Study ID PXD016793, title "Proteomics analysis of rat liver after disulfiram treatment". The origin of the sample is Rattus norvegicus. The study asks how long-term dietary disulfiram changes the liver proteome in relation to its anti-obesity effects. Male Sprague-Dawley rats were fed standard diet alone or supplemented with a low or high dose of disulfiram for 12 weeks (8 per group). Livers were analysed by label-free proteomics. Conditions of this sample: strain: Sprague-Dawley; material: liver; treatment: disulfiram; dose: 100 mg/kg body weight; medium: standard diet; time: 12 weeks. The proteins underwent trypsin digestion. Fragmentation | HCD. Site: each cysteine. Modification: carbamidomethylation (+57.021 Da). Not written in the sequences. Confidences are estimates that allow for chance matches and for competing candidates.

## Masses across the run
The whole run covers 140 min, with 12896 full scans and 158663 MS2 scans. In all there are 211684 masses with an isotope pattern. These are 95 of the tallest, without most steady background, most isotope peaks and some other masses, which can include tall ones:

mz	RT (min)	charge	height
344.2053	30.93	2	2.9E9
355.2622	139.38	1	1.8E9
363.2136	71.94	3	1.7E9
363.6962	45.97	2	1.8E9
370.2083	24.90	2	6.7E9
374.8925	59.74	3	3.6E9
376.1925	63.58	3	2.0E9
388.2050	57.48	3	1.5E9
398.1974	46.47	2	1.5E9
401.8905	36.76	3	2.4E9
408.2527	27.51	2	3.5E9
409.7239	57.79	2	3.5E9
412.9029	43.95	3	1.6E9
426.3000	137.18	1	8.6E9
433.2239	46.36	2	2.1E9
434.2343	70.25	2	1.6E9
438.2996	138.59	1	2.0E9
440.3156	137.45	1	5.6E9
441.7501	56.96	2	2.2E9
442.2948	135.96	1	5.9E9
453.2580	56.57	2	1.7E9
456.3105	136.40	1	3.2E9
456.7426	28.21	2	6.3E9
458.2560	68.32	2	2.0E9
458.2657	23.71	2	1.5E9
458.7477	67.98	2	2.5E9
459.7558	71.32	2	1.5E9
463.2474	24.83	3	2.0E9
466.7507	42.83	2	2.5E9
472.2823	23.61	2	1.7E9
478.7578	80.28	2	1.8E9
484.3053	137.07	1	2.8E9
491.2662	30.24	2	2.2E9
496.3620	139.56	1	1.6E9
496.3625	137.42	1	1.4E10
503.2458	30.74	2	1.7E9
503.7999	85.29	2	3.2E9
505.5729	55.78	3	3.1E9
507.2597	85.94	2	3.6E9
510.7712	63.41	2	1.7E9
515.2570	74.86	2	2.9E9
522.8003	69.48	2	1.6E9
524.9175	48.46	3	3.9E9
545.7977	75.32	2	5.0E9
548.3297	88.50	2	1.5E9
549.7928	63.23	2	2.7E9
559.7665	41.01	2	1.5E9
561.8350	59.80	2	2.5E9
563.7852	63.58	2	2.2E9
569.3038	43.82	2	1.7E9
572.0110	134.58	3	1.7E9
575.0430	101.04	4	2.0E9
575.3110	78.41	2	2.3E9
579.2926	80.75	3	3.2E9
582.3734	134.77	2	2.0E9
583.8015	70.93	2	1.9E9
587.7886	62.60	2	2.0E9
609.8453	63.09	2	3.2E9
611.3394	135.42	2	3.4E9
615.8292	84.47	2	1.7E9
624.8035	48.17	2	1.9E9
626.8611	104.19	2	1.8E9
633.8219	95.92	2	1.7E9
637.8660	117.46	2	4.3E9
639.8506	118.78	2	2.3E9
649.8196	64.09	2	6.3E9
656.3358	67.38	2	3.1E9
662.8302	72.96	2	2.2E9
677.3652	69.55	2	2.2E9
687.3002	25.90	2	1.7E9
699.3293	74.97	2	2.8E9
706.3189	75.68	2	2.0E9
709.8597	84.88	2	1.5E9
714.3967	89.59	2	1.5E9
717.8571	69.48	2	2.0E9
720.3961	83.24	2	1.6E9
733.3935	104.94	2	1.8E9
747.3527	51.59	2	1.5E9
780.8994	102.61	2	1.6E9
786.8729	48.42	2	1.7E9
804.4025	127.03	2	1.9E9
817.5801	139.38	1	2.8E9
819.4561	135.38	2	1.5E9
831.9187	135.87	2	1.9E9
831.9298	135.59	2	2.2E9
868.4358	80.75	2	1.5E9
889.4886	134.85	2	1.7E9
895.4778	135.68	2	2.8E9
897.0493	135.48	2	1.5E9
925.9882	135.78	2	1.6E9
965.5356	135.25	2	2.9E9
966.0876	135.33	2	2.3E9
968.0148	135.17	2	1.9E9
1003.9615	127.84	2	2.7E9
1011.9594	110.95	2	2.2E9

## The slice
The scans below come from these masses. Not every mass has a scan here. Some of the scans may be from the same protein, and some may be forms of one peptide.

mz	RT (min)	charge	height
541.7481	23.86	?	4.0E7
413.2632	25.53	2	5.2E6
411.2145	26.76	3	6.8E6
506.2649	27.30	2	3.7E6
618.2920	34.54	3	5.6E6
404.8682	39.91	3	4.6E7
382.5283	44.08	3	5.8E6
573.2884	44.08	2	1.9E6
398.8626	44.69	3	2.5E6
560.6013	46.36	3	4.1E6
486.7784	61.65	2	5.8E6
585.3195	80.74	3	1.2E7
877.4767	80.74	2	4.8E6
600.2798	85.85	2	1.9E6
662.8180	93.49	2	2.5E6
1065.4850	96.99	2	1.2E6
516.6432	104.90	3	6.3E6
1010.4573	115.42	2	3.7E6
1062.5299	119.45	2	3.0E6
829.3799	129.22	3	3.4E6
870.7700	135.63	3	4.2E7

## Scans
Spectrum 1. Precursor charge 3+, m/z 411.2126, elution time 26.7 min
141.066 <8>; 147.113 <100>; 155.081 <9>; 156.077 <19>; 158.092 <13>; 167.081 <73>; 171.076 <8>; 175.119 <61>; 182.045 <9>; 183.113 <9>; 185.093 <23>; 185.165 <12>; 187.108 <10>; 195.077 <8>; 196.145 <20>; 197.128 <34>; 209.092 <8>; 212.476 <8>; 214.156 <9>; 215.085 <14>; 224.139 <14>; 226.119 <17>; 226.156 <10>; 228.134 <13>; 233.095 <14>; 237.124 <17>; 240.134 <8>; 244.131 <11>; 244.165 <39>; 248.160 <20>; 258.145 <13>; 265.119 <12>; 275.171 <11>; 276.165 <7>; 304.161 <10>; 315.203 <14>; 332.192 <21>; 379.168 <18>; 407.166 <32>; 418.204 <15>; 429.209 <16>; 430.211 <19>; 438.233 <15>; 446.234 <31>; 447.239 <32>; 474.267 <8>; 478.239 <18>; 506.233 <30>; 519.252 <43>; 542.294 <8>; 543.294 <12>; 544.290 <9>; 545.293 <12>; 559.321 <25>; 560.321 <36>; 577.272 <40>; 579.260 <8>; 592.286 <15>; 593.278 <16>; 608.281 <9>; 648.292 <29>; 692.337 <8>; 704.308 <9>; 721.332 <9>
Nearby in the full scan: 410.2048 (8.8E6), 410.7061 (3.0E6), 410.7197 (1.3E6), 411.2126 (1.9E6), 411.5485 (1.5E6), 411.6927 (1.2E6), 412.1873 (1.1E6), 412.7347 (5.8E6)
Fragment matches: 175.119 y1; 519.252 y4; 648.292 y5; 438.233 b4-H2O; 418.204 y3; 224.139 b2-H2O; 158.092 y1-NH3; 304.161 y2; 214.156 a2
Likeliest peptide: QLVDKETNER
Confidence: 98%

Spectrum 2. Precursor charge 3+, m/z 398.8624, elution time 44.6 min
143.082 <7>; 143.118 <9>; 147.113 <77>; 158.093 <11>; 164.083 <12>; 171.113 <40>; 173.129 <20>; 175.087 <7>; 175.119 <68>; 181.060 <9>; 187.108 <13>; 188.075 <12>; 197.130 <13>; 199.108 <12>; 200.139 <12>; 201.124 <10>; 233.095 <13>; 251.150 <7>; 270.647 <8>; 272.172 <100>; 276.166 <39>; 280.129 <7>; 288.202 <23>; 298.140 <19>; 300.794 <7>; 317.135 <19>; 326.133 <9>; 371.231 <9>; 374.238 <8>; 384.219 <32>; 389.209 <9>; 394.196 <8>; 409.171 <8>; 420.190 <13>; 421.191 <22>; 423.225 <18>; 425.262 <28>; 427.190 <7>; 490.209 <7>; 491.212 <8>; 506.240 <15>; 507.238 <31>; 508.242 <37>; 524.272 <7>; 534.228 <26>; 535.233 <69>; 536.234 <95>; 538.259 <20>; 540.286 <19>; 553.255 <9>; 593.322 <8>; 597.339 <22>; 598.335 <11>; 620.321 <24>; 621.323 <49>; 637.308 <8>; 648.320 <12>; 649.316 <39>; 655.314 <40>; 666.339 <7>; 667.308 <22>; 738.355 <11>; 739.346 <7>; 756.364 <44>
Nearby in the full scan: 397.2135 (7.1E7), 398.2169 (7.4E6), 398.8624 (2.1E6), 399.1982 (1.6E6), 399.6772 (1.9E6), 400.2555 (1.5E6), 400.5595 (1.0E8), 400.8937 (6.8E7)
Fragment matches: no ion series assigned
Likeliest peptide: no reliable match

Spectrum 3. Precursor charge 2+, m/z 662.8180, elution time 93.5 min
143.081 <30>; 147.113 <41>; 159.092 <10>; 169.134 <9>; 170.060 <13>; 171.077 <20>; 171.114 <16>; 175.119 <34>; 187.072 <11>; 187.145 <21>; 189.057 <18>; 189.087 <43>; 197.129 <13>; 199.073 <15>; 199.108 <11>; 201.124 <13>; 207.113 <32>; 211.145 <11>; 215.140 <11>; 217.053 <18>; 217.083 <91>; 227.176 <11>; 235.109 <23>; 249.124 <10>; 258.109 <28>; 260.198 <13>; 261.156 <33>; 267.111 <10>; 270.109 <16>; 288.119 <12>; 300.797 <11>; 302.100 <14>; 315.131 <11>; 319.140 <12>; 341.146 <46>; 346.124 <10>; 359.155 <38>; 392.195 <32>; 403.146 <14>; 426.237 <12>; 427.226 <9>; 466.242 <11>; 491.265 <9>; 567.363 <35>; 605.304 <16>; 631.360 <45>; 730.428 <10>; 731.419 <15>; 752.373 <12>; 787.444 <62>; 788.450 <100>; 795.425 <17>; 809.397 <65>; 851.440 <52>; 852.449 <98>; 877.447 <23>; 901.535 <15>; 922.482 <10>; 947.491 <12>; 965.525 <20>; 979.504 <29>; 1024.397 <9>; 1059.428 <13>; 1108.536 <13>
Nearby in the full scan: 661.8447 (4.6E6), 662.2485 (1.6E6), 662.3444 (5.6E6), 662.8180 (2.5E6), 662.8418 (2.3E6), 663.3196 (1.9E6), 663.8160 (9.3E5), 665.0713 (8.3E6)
Fragment matches: 217.083 b2; 809.397 y8; 189.087 a2; 147.113 y1; 261.156 y3; 392.195 y4; 979.504 y10; 605.304 y6; 199.073 b2-H2O; 403.146 b4; 302.100 int DEG; 1108.536 y11; 752.373 y7; 319.140 int GFN; 922.482 y9; 346.124 b3; 491.265 y5
Likeliest peptide: TDEGLGFNVMGGK
Confidence: 90%
Probable second peptide in the scan: AADTIGYPVM(ox)IR (2+, m/z 661.84): 143.081 b2; 175.119 y1; 258.109 b3; 359.155 b4; 631.360 y5; 851.440 y7

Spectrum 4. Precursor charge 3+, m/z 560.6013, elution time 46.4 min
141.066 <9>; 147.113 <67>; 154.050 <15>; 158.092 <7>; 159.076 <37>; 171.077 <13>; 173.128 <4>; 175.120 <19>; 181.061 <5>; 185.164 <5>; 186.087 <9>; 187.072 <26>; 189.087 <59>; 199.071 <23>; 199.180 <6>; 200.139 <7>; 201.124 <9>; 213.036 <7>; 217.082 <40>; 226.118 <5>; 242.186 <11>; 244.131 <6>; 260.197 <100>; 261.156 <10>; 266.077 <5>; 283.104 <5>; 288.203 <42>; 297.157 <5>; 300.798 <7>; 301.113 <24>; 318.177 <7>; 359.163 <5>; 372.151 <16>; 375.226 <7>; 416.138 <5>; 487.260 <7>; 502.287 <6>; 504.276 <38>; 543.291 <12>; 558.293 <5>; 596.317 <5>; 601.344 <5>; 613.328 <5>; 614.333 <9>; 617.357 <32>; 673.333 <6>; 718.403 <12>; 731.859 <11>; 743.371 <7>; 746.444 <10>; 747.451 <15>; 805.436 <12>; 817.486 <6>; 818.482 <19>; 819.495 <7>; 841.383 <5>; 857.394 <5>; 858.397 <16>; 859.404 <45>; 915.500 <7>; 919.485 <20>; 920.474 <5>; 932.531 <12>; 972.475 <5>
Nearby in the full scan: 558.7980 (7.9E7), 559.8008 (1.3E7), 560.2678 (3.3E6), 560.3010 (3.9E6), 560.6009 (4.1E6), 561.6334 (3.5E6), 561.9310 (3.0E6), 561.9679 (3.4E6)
Fragment matches: 189.087 a2; 288.203 y2; 217.082 b2; 504.276 y4; 617.357 y5; 301.113 int ADN; 199.071 b2-H2O; 919.485 y8; 175.120 y1; 372.151 b7-NH3++; 805.436 y7; 718.403 y6; 731.859 y13++; 487.260 y4-NH3; 158.092 y1-NH3; 244.131 y4-NH3++; 416.138 int ADND
Likeliest peptide: SEADNDKNSTISELR as its M+1 isotope
Confidence: 99%

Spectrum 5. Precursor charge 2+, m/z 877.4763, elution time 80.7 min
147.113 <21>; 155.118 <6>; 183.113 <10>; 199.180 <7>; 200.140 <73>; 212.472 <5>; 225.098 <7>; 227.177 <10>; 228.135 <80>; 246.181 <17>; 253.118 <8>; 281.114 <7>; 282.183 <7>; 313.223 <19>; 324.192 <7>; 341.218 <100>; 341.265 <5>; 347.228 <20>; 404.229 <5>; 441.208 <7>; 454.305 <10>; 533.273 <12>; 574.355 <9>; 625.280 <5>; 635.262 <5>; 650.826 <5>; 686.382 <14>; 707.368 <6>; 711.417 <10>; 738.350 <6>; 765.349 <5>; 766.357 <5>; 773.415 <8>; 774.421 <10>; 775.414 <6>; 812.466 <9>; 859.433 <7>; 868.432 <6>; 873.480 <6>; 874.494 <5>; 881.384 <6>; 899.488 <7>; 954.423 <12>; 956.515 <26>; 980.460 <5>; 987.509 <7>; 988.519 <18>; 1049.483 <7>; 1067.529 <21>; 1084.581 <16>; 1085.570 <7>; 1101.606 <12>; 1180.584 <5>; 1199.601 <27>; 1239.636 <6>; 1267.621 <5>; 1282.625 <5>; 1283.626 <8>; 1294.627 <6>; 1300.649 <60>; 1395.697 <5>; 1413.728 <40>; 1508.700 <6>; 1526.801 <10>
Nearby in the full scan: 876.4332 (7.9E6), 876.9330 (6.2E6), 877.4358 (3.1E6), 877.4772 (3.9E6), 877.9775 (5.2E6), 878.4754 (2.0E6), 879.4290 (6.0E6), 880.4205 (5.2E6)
Fragment matches: 341.218 b3; 228.135 b2; 200.140 a2; 1300.649 y12; 1413.728 y13; 1199.601 y11; 956.515 y9; 147.113 y1; 347.228 y3; 313.223 a3; 246.181 y2; 1084.581 y10; 1526.801 y14; 227.177 int LL; 454.305 b4; 711.417 y6; 812.466 y7; 574.355 y5; 1283.626 y12-NH3; 199.180 int LL-CO; 899.488 y8; 324.192 b3-NH3; 707.368 y13++; 1294.627 b12; 1282.625 y12-H2O; 1180.584 b11; 650.826 y12++
Likeliest peptide: NLLLTDQGSTHNITVK
Confidence: 99%

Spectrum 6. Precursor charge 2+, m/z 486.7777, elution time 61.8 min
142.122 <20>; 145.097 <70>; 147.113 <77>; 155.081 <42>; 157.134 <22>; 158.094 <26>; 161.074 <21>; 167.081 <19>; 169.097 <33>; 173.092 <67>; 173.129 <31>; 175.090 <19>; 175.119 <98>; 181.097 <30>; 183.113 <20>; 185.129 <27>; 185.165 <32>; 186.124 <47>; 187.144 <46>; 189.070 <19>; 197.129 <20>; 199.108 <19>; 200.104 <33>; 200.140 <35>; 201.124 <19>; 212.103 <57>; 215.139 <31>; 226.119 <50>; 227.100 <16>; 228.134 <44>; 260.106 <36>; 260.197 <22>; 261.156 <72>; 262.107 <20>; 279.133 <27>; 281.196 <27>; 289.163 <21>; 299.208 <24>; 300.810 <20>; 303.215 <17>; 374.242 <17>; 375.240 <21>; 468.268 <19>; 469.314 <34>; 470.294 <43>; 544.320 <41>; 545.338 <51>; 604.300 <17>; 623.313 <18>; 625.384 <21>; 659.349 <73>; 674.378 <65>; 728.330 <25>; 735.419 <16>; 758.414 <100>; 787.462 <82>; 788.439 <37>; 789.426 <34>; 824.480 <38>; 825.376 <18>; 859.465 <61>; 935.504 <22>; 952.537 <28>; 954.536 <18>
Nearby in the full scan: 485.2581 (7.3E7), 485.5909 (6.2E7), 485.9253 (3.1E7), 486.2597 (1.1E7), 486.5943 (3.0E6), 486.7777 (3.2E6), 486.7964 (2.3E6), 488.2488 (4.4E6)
Fragment matches: 758.414 y7; 175.119 y1; 659.349 y6; 859.465 y8; 187.144 a2; 544.320 y5; 215.139 b2; 158.094 y1-NH3; 197.129 b2-H2O
Likeliest peptide: LTVDNAIAR
Confidence: 99%

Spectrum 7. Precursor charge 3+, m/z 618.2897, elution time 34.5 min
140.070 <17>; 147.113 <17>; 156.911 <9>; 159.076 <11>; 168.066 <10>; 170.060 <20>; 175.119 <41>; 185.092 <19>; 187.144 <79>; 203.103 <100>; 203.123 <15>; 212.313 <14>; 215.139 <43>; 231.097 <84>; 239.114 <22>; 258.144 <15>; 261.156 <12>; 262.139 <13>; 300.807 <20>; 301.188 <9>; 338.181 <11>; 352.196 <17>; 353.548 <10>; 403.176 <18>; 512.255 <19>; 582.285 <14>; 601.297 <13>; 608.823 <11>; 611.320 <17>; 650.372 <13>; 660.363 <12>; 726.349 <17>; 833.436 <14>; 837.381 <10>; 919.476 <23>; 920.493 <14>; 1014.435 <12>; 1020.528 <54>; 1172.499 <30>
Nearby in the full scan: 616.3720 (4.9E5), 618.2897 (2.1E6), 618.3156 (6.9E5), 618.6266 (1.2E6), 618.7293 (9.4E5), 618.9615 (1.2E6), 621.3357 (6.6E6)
Fragment matches: 203.103 a2; 231.097 b2; 1172.499 y10; 512.255 y4; 726.349 y6; 352.196 int ITH; 147.113 y1; 611.320 y5; 258.144 int VGT; 582.285 b5; 1014.435 y8; 261.156 y2; 338.181 int THV; 837.381 y7-NH3
Likeliest peptide: TEITHVGTCQDVNHNK
Confidence: 99%

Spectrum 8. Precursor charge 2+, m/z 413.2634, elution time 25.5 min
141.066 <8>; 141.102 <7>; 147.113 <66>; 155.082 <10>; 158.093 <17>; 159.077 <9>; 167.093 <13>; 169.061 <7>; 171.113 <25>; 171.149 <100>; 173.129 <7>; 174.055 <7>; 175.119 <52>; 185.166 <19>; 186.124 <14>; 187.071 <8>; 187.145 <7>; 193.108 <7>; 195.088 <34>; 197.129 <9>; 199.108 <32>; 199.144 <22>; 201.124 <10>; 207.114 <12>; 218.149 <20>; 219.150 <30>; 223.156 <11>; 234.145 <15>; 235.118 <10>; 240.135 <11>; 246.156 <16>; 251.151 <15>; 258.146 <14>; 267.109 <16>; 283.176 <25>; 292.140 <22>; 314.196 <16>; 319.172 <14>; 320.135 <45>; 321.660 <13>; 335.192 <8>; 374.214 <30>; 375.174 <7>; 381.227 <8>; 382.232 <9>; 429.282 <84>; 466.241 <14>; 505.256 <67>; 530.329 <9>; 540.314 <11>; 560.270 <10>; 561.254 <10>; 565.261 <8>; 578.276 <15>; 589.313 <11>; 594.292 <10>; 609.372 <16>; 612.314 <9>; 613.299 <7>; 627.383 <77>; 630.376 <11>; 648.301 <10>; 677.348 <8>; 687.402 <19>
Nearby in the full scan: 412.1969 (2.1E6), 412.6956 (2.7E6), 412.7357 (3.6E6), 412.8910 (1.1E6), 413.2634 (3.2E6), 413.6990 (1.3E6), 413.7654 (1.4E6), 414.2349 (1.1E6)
Fragment matches: 171.149 a2; 429.282 y4; 627.383 y6; 147.113 y1; 283.176 int PGK; 199.144 b2; 314.196 y6++; 609.372 y6-H2O; 530.329 y5
Likeliest peptide: VVPTPGKK
Confidence: 95%

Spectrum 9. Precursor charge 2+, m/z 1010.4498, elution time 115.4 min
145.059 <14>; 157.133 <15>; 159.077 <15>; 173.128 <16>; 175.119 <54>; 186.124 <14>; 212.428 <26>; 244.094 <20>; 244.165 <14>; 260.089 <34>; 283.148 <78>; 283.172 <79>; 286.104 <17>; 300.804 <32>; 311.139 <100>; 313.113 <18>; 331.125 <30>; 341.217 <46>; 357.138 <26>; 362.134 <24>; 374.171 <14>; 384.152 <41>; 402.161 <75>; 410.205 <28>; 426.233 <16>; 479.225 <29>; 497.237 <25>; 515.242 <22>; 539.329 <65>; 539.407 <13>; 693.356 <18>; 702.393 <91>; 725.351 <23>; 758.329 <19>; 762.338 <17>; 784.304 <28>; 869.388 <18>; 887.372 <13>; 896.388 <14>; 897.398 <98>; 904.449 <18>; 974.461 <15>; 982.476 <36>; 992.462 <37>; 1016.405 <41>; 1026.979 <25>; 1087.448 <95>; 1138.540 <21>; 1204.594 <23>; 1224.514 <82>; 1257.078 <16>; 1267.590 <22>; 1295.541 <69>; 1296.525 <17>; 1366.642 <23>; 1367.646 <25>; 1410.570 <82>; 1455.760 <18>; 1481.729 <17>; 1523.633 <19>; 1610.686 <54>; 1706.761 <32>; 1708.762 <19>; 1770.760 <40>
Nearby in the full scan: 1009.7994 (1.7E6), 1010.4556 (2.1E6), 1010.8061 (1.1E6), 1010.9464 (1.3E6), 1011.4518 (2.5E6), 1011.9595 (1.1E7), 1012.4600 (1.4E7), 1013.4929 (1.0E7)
Fragment matches: 311.139 b2; 1087.448 y8; 1224.514 y9; 1410.570 y11; 283.148 a2; 1295.541 y10; 175.119 y1; 1610.686 y13; 1016.405 y7; 479.225 b4-H2O; 410.205 b3; 497.237 b4; 725.351 b6; 1523.633 y12; 758.329 y5; 762.338 y12++; 887.372 y6
Likeliest peptide: YFVSIDAHAEECFFER
Confidence: 99%

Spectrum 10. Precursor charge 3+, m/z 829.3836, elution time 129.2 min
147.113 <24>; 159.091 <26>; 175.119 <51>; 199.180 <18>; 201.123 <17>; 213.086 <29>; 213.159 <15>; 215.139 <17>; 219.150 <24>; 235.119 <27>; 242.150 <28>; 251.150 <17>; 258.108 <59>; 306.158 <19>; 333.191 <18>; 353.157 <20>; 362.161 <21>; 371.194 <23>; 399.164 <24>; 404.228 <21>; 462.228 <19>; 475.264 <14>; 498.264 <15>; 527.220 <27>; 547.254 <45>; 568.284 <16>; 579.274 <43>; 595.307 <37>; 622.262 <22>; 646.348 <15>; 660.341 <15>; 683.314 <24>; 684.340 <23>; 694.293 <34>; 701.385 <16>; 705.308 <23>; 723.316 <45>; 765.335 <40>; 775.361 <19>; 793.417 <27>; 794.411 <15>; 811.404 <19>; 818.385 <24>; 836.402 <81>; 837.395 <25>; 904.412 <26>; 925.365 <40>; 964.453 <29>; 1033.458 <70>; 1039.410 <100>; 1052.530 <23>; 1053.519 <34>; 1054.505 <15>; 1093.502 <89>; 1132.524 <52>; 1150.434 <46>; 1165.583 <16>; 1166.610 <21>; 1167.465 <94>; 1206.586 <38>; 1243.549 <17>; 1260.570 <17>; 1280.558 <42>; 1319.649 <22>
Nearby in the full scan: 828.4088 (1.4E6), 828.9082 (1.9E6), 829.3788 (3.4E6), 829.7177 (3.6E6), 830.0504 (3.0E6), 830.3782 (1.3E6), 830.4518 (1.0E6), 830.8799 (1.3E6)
Fragment matches: 1039.410 y8; 1167.465 y9; 1093.502 b9; 836.402 b7; 258.108 int QE; 175.119 y1; 1150.434 y9-NH3; 723.316 b6; 547.254 b9++; 579.274 y4; 1280.558 y10; 925.365 y7; 765.335 y6; 1206.586 b10; 694.293 y5; 964.453 b8; 242.150 int IQ; 818.385 b7-H2O; 705.308 b6-H2O; 371.194 int IQE; 1319.649 b11; 622.262 b5; 362.161 b6++; 353.157 b6-H2O++; 306.158 y2; 215.139 int TI; 660.341 b11++
Likeliest peptide: HQNQNTIQELLQNCADCLMR
Confidence: 99%

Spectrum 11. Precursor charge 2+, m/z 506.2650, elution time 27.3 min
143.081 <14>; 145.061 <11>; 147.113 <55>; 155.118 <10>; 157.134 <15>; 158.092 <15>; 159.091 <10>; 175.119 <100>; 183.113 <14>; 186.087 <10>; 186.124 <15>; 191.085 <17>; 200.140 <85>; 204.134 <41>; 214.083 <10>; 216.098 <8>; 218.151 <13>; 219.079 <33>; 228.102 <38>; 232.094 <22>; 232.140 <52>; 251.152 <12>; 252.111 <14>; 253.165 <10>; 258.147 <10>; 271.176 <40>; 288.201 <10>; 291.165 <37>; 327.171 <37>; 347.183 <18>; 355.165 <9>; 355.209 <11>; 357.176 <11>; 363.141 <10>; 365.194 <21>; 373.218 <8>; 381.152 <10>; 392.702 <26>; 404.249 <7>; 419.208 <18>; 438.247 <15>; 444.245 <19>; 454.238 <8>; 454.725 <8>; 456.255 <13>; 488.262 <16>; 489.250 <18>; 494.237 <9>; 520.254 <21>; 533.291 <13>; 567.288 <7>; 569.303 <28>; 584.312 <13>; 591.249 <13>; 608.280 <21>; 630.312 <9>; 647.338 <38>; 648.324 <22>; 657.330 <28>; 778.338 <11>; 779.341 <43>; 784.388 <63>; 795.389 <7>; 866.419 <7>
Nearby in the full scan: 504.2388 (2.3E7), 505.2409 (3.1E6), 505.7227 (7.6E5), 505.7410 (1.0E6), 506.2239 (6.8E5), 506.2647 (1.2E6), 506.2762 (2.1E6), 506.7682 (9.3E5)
Fragment matches: 200.140 a2; 784.388 y7; 147.113 y1; 204.134 y2; 647.338 y6; 291.165 y3; 392.702 y7++; 365.194 b3; 608.280 b5; 347.183 b3-H2O; 186.124 y2-H2O; 591.249 b5-NH3; 533.291 y5; 357.176 int NEI; 258.147 y5-H2O++; 363.141 int HNE-H2O; 381.152 int HNE; 630.312 y6-NH3; 494.237 int LHNE; 404.249 y4
Likeliest peptide: NLHNEISGK
Confidence: 99%

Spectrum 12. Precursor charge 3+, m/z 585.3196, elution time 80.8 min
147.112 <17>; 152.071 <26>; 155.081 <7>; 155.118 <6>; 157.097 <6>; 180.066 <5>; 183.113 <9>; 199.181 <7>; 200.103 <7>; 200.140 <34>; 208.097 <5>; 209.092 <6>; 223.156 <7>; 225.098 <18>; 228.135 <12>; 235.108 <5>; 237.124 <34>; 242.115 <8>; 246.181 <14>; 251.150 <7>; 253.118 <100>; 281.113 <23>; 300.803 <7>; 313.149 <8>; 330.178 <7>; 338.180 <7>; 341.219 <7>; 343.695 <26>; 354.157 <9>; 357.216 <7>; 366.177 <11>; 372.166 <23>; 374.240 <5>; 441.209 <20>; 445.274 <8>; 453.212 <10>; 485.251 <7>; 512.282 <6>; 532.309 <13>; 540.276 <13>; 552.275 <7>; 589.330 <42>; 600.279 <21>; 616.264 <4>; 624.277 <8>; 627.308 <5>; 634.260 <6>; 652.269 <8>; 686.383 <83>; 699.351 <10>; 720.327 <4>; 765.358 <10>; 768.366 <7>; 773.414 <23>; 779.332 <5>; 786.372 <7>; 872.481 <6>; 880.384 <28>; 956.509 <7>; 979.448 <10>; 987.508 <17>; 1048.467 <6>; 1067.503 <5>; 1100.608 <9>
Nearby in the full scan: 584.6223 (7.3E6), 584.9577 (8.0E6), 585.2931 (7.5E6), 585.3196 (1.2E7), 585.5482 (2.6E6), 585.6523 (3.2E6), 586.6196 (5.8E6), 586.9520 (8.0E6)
The same neutral mass as scan 5, at another charge and at about the same time. Shared peaks include that scan's b2, b3, y1, y2 and y9.
Fragment matches: 200.140 a2; 147.112 y1; 246.181 y2; 228.135 b2; 341.219 b3; 956.509 y9
Likeliest peptide: NLLLTDQGSTHNITVK
Confidence: 90%

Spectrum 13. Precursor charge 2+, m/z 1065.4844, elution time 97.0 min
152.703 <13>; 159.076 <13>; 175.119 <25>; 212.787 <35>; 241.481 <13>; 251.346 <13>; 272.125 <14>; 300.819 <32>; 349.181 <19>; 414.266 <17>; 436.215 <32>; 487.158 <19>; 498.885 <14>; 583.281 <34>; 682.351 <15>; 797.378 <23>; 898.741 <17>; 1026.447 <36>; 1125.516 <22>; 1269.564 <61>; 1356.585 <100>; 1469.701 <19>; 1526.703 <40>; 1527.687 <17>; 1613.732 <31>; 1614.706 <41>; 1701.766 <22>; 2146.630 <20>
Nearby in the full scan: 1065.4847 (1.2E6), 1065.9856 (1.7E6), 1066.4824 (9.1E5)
Fragment matches: 1356.585 y13; 1269.564 y12; 1526.703 y15; 1026.447 y9; 583.281 y5; 436.215 y4; 1613.732 y16; 175.119 y1; 797.378 y7; 1125.516 y10; 349.181 y3; 1469.701 y14; 682.351 y6; 272.125 b3; 159.076 int GT
Likeliest peptide: N(deam)GVGTSSGLSGSVNDDVFSSSR
Confidence: 90%

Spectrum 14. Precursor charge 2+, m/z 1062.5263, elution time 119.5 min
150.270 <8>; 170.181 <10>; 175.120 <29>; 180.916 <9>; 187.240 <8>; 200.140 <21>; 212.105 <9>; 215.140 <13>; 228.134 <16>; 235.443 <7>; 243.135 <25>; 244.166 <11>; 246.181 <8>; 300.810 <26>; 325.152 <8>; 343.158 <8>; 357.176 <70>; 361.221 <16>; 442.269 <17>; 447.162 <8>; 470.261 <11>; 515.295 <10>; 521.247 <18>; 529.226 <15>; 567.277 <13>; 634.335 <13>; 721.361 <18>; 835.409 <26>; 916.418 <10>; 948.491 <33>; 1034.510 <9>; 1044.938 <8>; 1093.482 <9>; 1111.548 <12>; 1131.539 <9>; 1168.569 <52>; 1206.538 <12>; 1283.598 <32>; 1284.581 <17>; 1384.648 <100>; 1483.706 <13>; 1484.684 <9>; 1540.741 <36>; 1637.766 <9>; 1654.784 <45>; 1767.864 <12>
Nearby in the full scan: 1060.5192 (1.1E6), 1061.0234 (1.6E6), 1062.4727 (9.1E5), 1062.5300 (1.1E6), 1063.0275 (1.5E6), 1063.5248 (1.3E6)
Fragment matches: 1384.648 y12; 357.176 b3; 1168.569 y10; 1654.784 y15; 1540.741 y14; 948.491 y8; 1283.598 y11; 175.120 y1; 835.409 y7; 243.135 b2; 200.140 int NI-CO; 521.247 y4; 721.361 y6; 228.134 int NI; 361.221 y3; 215.140 a2; 567.277 b5-NH3; 634.335 y5; 1483.706 y13; 1767.864 y16; 1111.548 y9; 470.261 b4; 1637.766 y15-NH3
Likeliest peptide: LENINGVTDGYLNSLCSVR
Confidence: 99%

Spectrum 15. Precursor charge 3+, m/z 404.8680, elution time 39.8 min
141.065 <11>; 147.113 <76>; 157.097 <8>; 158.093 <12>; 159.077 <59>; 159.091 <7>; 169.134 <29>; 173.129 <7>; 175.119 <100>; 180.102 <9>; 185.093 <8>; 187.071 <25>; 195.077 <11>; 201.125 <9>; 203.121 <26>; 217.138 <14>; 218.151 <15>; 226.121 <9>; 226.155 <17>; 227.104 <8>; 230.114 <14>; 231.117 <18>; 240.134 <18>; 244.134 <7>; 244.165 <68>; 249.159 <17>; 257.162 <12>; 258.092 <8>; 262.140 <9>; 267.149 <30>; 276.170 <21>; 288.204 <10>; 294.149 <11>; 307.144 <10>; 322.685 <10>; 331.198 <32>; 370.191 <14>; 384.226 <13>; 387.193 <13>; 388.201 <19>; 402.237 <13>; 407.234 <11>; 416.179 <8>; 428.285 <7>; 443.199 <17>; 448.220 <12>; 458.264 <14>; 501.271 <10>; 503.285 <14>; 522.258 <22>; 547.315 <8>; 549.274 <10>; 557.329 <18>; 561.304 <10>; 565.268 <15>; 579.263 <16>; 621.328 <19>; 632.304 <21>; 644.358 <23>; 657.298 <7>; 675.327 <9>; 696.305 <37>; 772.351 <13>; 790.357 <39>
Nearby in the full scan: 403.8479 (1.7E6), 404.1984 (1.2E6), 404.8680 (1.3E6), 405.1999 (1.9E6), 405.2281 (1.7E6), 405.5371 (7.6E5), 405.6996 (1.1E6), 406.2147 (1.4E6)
Fragment matches: no ion series assigned
Likeliest peptide: none found

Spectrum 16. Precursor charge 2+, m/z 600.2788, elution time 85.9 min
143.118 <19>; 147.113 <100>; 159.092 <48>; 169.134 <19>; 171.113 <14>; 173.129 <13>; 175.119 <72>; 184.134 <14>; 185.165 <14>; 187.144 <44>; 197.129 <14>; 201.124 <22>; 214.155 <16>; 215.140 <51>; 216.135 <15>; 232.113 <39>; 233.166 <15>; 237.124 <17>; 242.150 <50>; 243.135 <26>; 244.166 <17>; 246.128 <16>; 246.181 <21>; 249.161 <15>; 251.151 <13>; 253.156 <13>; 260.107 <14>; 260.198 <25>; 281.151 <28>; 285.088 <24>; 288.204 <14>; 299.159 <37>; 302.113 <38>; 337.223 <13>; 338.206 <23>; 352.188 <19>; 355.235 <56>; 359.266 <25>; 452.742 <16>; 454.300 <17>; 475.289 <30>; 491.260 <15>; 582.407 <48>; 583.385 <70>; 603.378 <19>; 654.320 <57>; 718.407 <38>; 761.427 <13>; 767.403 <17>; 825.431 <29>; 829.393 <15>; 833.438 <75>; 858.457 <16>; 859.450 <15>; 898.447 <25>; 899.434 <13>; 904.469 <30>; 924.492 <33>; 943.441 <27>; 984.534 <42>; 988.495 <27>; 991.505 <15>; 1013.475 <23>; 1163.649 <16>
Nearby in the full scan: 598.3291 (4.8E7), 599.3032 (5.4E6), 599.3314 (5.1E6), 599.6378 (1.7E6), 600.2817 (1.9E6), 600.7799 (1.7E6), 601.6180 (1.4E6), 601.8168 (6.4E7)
Fragment matches: 175.119 y1; 654.320 y6; 159.092 imm. W; 302.113 b2; 898.447 y8; 1013.475 y9; 237.124 y5-H2O++; 767.403 y7; 246.128 y5++; 491.260 y5
Likeliest peptide: WDMIYSGATR
Confidence: 99%

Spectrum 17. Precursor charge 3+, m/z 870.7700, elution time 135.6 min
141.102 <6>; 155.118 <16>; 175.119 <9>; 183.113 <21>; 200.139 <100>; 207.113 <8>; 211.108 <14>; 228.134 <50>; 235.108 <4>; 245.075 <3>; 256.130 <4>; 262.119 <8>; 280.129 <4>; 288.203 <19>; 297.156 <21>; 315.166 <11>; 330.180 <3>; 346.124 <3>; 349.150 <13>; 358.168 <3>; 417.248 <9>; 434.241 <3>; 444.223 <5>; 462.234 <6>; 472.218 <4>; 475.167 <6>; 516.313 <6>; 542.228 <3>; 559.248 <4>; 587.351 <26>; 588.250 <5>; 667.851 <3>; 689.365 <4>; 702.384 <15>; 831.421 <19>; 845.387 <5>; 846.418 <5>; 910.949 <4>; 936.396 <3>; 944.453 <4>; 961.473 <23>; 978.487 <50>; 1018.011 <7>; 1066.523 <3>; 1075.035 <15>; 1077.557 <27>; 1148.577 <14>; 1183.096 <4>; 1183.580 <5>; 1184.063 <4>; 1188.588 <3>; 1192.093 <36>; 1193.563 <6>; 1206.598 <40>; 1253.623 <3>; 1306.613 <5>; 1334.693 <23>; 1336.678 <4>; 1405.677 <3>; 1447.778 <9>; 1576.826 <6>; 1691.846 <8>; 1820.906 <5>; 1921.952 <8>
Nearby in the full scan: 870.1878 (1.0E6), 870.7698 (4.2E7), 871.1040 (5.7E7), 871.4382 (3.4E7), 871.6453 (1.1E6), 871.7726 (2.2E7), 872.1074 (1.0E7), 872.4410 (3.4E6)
Fragment matches: 200.139 a2; 228.134 b2; 978.487 y8; 1206.598 y10; 1192.093 y20++; 1077.557 y9; 587.351 y5; 1334.693 y11; 961.473 y16++; 297.156 b3-H2O; 831.421 y7; 288.203 y2; 1075.035 y18++; 702.384 y6; 1148.577 y19++; 211.108 b2-NH3; 349.150 int SFN; 315.166 b3; 1447.778 y12; 175.119 y1; 417.248 y3; 207.113 int SF-CO; 262.119 int FN; 1691.846 y14; 1921.952 y16; 1018.011 y17++; 462.234 b4; 475.167 int TEDE; 516.313 y4; 1576.826 y13; 1183.580 y20-NH3++; 444.223 b4-H2O; 1820.906 y15; 235.108 int SF; 910.949 y15++; 559.248 b5-NH3; 689.365 b6; 434.241 a4; 667.851 y11++; 245.075 int ED; 1066.523 y18-NH3++; 346.124 int TED; 1188.588 y10-H2O
Likeliest peptide: NLSFNITEDELKEVFEDAVEIR
Confidence: 99%

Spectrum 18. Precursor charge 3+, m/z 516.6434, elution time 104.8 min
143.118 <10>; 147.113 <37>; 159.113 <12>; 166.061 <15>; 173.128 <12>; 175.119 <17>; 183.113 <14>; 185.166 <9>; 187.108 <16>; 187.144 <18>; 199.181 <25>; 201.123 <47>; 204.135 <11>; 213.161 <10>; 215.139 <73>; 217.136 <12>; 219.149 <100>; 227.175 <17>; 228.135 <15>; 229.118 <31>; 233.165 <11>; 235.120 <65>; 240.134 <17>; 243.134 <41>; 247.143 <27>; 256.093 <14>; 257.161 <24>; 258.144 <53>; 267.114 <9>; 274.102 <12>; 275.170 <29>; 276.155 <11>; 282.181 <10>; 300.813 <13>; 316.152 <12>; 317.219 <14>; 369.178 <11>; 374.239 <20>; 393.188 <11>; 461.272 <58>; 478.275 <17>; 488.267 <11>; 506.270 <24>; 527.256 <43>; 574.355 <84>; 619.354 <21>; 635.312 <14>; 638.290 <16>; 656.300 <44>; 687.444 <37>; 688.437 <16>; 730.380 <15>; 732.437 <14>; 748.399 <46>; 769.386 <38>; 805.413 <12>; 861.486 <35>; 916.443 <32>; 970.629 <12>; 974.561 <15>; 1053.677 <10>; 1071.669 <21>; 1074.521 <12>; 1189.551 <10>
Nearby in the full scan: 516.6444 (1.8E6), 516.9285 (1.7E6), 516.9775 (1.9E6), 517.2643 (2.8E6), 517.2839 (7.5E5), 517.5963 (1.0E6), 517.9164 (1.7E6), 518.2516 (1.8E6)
Fragment matches: 574.355 y5; 215.139 a2; 461.272 y4; 258.144 y2-NH3; 748.399 b7; 243.134 b2; 147.113 y1; 687.444 y6; 861.486 b8; 275.170 y2; 257.161 y2-H2O; 506.270 int PHTGL; 1071.669 y10; 619.354 int PHTGLL; 374.239 y3; 730.380 b7-H2O; 974.561 b9; 635.312 b6; 970.629 y9; 393.188 int PHTG; 1053.677 y10-H2O
Likeliest peptide: IEPHTGLLLLSVQK
Confidence: 99%
Probable second peptide in the scan: FVLDSAFLEGGHEK (3+, m/z 516.93): 247.143 b2; 276.155 y2; 527.256 y5; 656.300 y6; 769.386 y7; 1074.521 y10; 1189.551 y11

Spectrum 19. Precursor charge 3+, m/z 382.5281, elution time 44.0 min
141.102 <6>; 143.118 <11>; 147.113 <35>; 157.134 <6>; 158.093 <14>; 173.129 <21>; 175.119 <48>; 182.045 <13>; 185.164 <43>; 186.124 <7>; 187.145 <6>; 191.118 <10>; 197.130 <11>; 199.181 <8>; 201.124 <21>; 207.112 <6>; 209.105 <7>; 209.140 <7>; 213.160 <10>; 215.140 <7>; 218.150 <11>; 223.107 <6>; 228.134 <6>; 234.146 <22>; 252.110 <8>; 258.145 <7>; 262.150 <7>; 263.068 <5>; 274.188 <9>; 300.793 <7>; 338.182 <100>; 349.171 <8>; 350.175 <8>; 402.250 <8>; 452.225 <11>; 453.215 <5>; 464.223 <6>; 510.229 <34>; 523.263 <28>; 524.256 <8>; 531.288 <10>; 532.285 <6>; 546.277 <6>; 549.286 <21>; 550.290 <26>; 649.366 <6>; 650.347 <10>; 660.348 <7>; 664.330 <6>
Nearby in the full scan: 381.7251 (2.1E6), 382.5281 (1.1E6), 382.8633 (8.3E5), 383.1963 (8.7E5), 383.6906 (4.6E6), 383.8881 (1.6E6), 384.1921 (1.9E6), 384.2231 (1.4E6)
Fragment matches: 338.182 b3; 175.119 y1; 510.229 y4; 523.263 b5; 201.124 b2; 173.129 a2; 158.093 y1-NH3; 452.225 b4; 252.110 int HN; 464.223 y8-H2O++
Likeliest peptide: SIHNAIGDYR
Confidence: 99%

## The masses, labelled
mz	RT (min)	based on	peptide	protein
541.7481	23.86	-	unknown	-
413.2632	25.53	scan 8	VVPTPGKK	Ncl
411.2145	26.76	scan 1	QLVDKETNER	Dsp
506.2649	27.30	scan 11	NLHNEISGK	Dsp
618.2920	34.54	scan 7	TEITHVGTCQDVNHNK	Dsp
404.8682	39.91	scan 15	unknown	-
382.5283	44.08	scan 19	SIHNAIGDYR	Dsp
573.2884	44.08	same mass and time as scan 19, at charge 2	SIHNAIGDYR	Dsp
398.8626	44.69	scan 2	unknown	-
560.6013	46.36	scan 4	SEADNDKNSTISELR as its M+1 isotope	Dsp
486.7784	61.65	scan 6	LTVDNAIAR	Dsp
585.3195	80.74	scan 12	NLLLTDQGSTHNITVK	Dsp
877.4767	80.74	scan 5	NLLLTDQGSTHNITVK	Dsp
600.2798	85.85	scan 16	WDMIYSGATR	Fndc3a
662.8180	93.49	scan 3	TDEGLGFNVMGGK	Lin7a
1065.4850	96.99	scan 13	N(deam)GVGTSSGLSGSVNDDVFSSSR	Dsp
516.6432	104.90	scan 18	IEPHTGLLLLSVQK	Dsp
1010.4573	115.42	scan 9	YFVSIDAHAEECFFER	Tmed2
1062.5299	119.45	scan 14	LENINGVTDGYLNSLCSVR	Dsp
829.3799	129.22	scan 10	HQNQNTIQELLQNCADCLMR	Dsp
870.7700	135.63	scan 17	NLSFNITEDELKEVFEDAVEIR	Ncl

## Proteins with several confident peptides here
- Scans 1, 4, 5, 6, 7, 10, 11, 12, 13, 14, 18 and 19: 11 peptides of Desmoplakin (Dsp, F1LMV6). These scans cover residues 74-93, 230-239, 645-660, 697-712, 760-778, 939-947, 1495-1504, 1746-1760, 2074-2082, 2199-2212 and 2572-2593 of its 2877 residues.
- Scans 8 and 17: 2 peptides of Nucleolin (Ncl, P13383). These scans cover residues 103-110 and 403-424 of its 713 residues.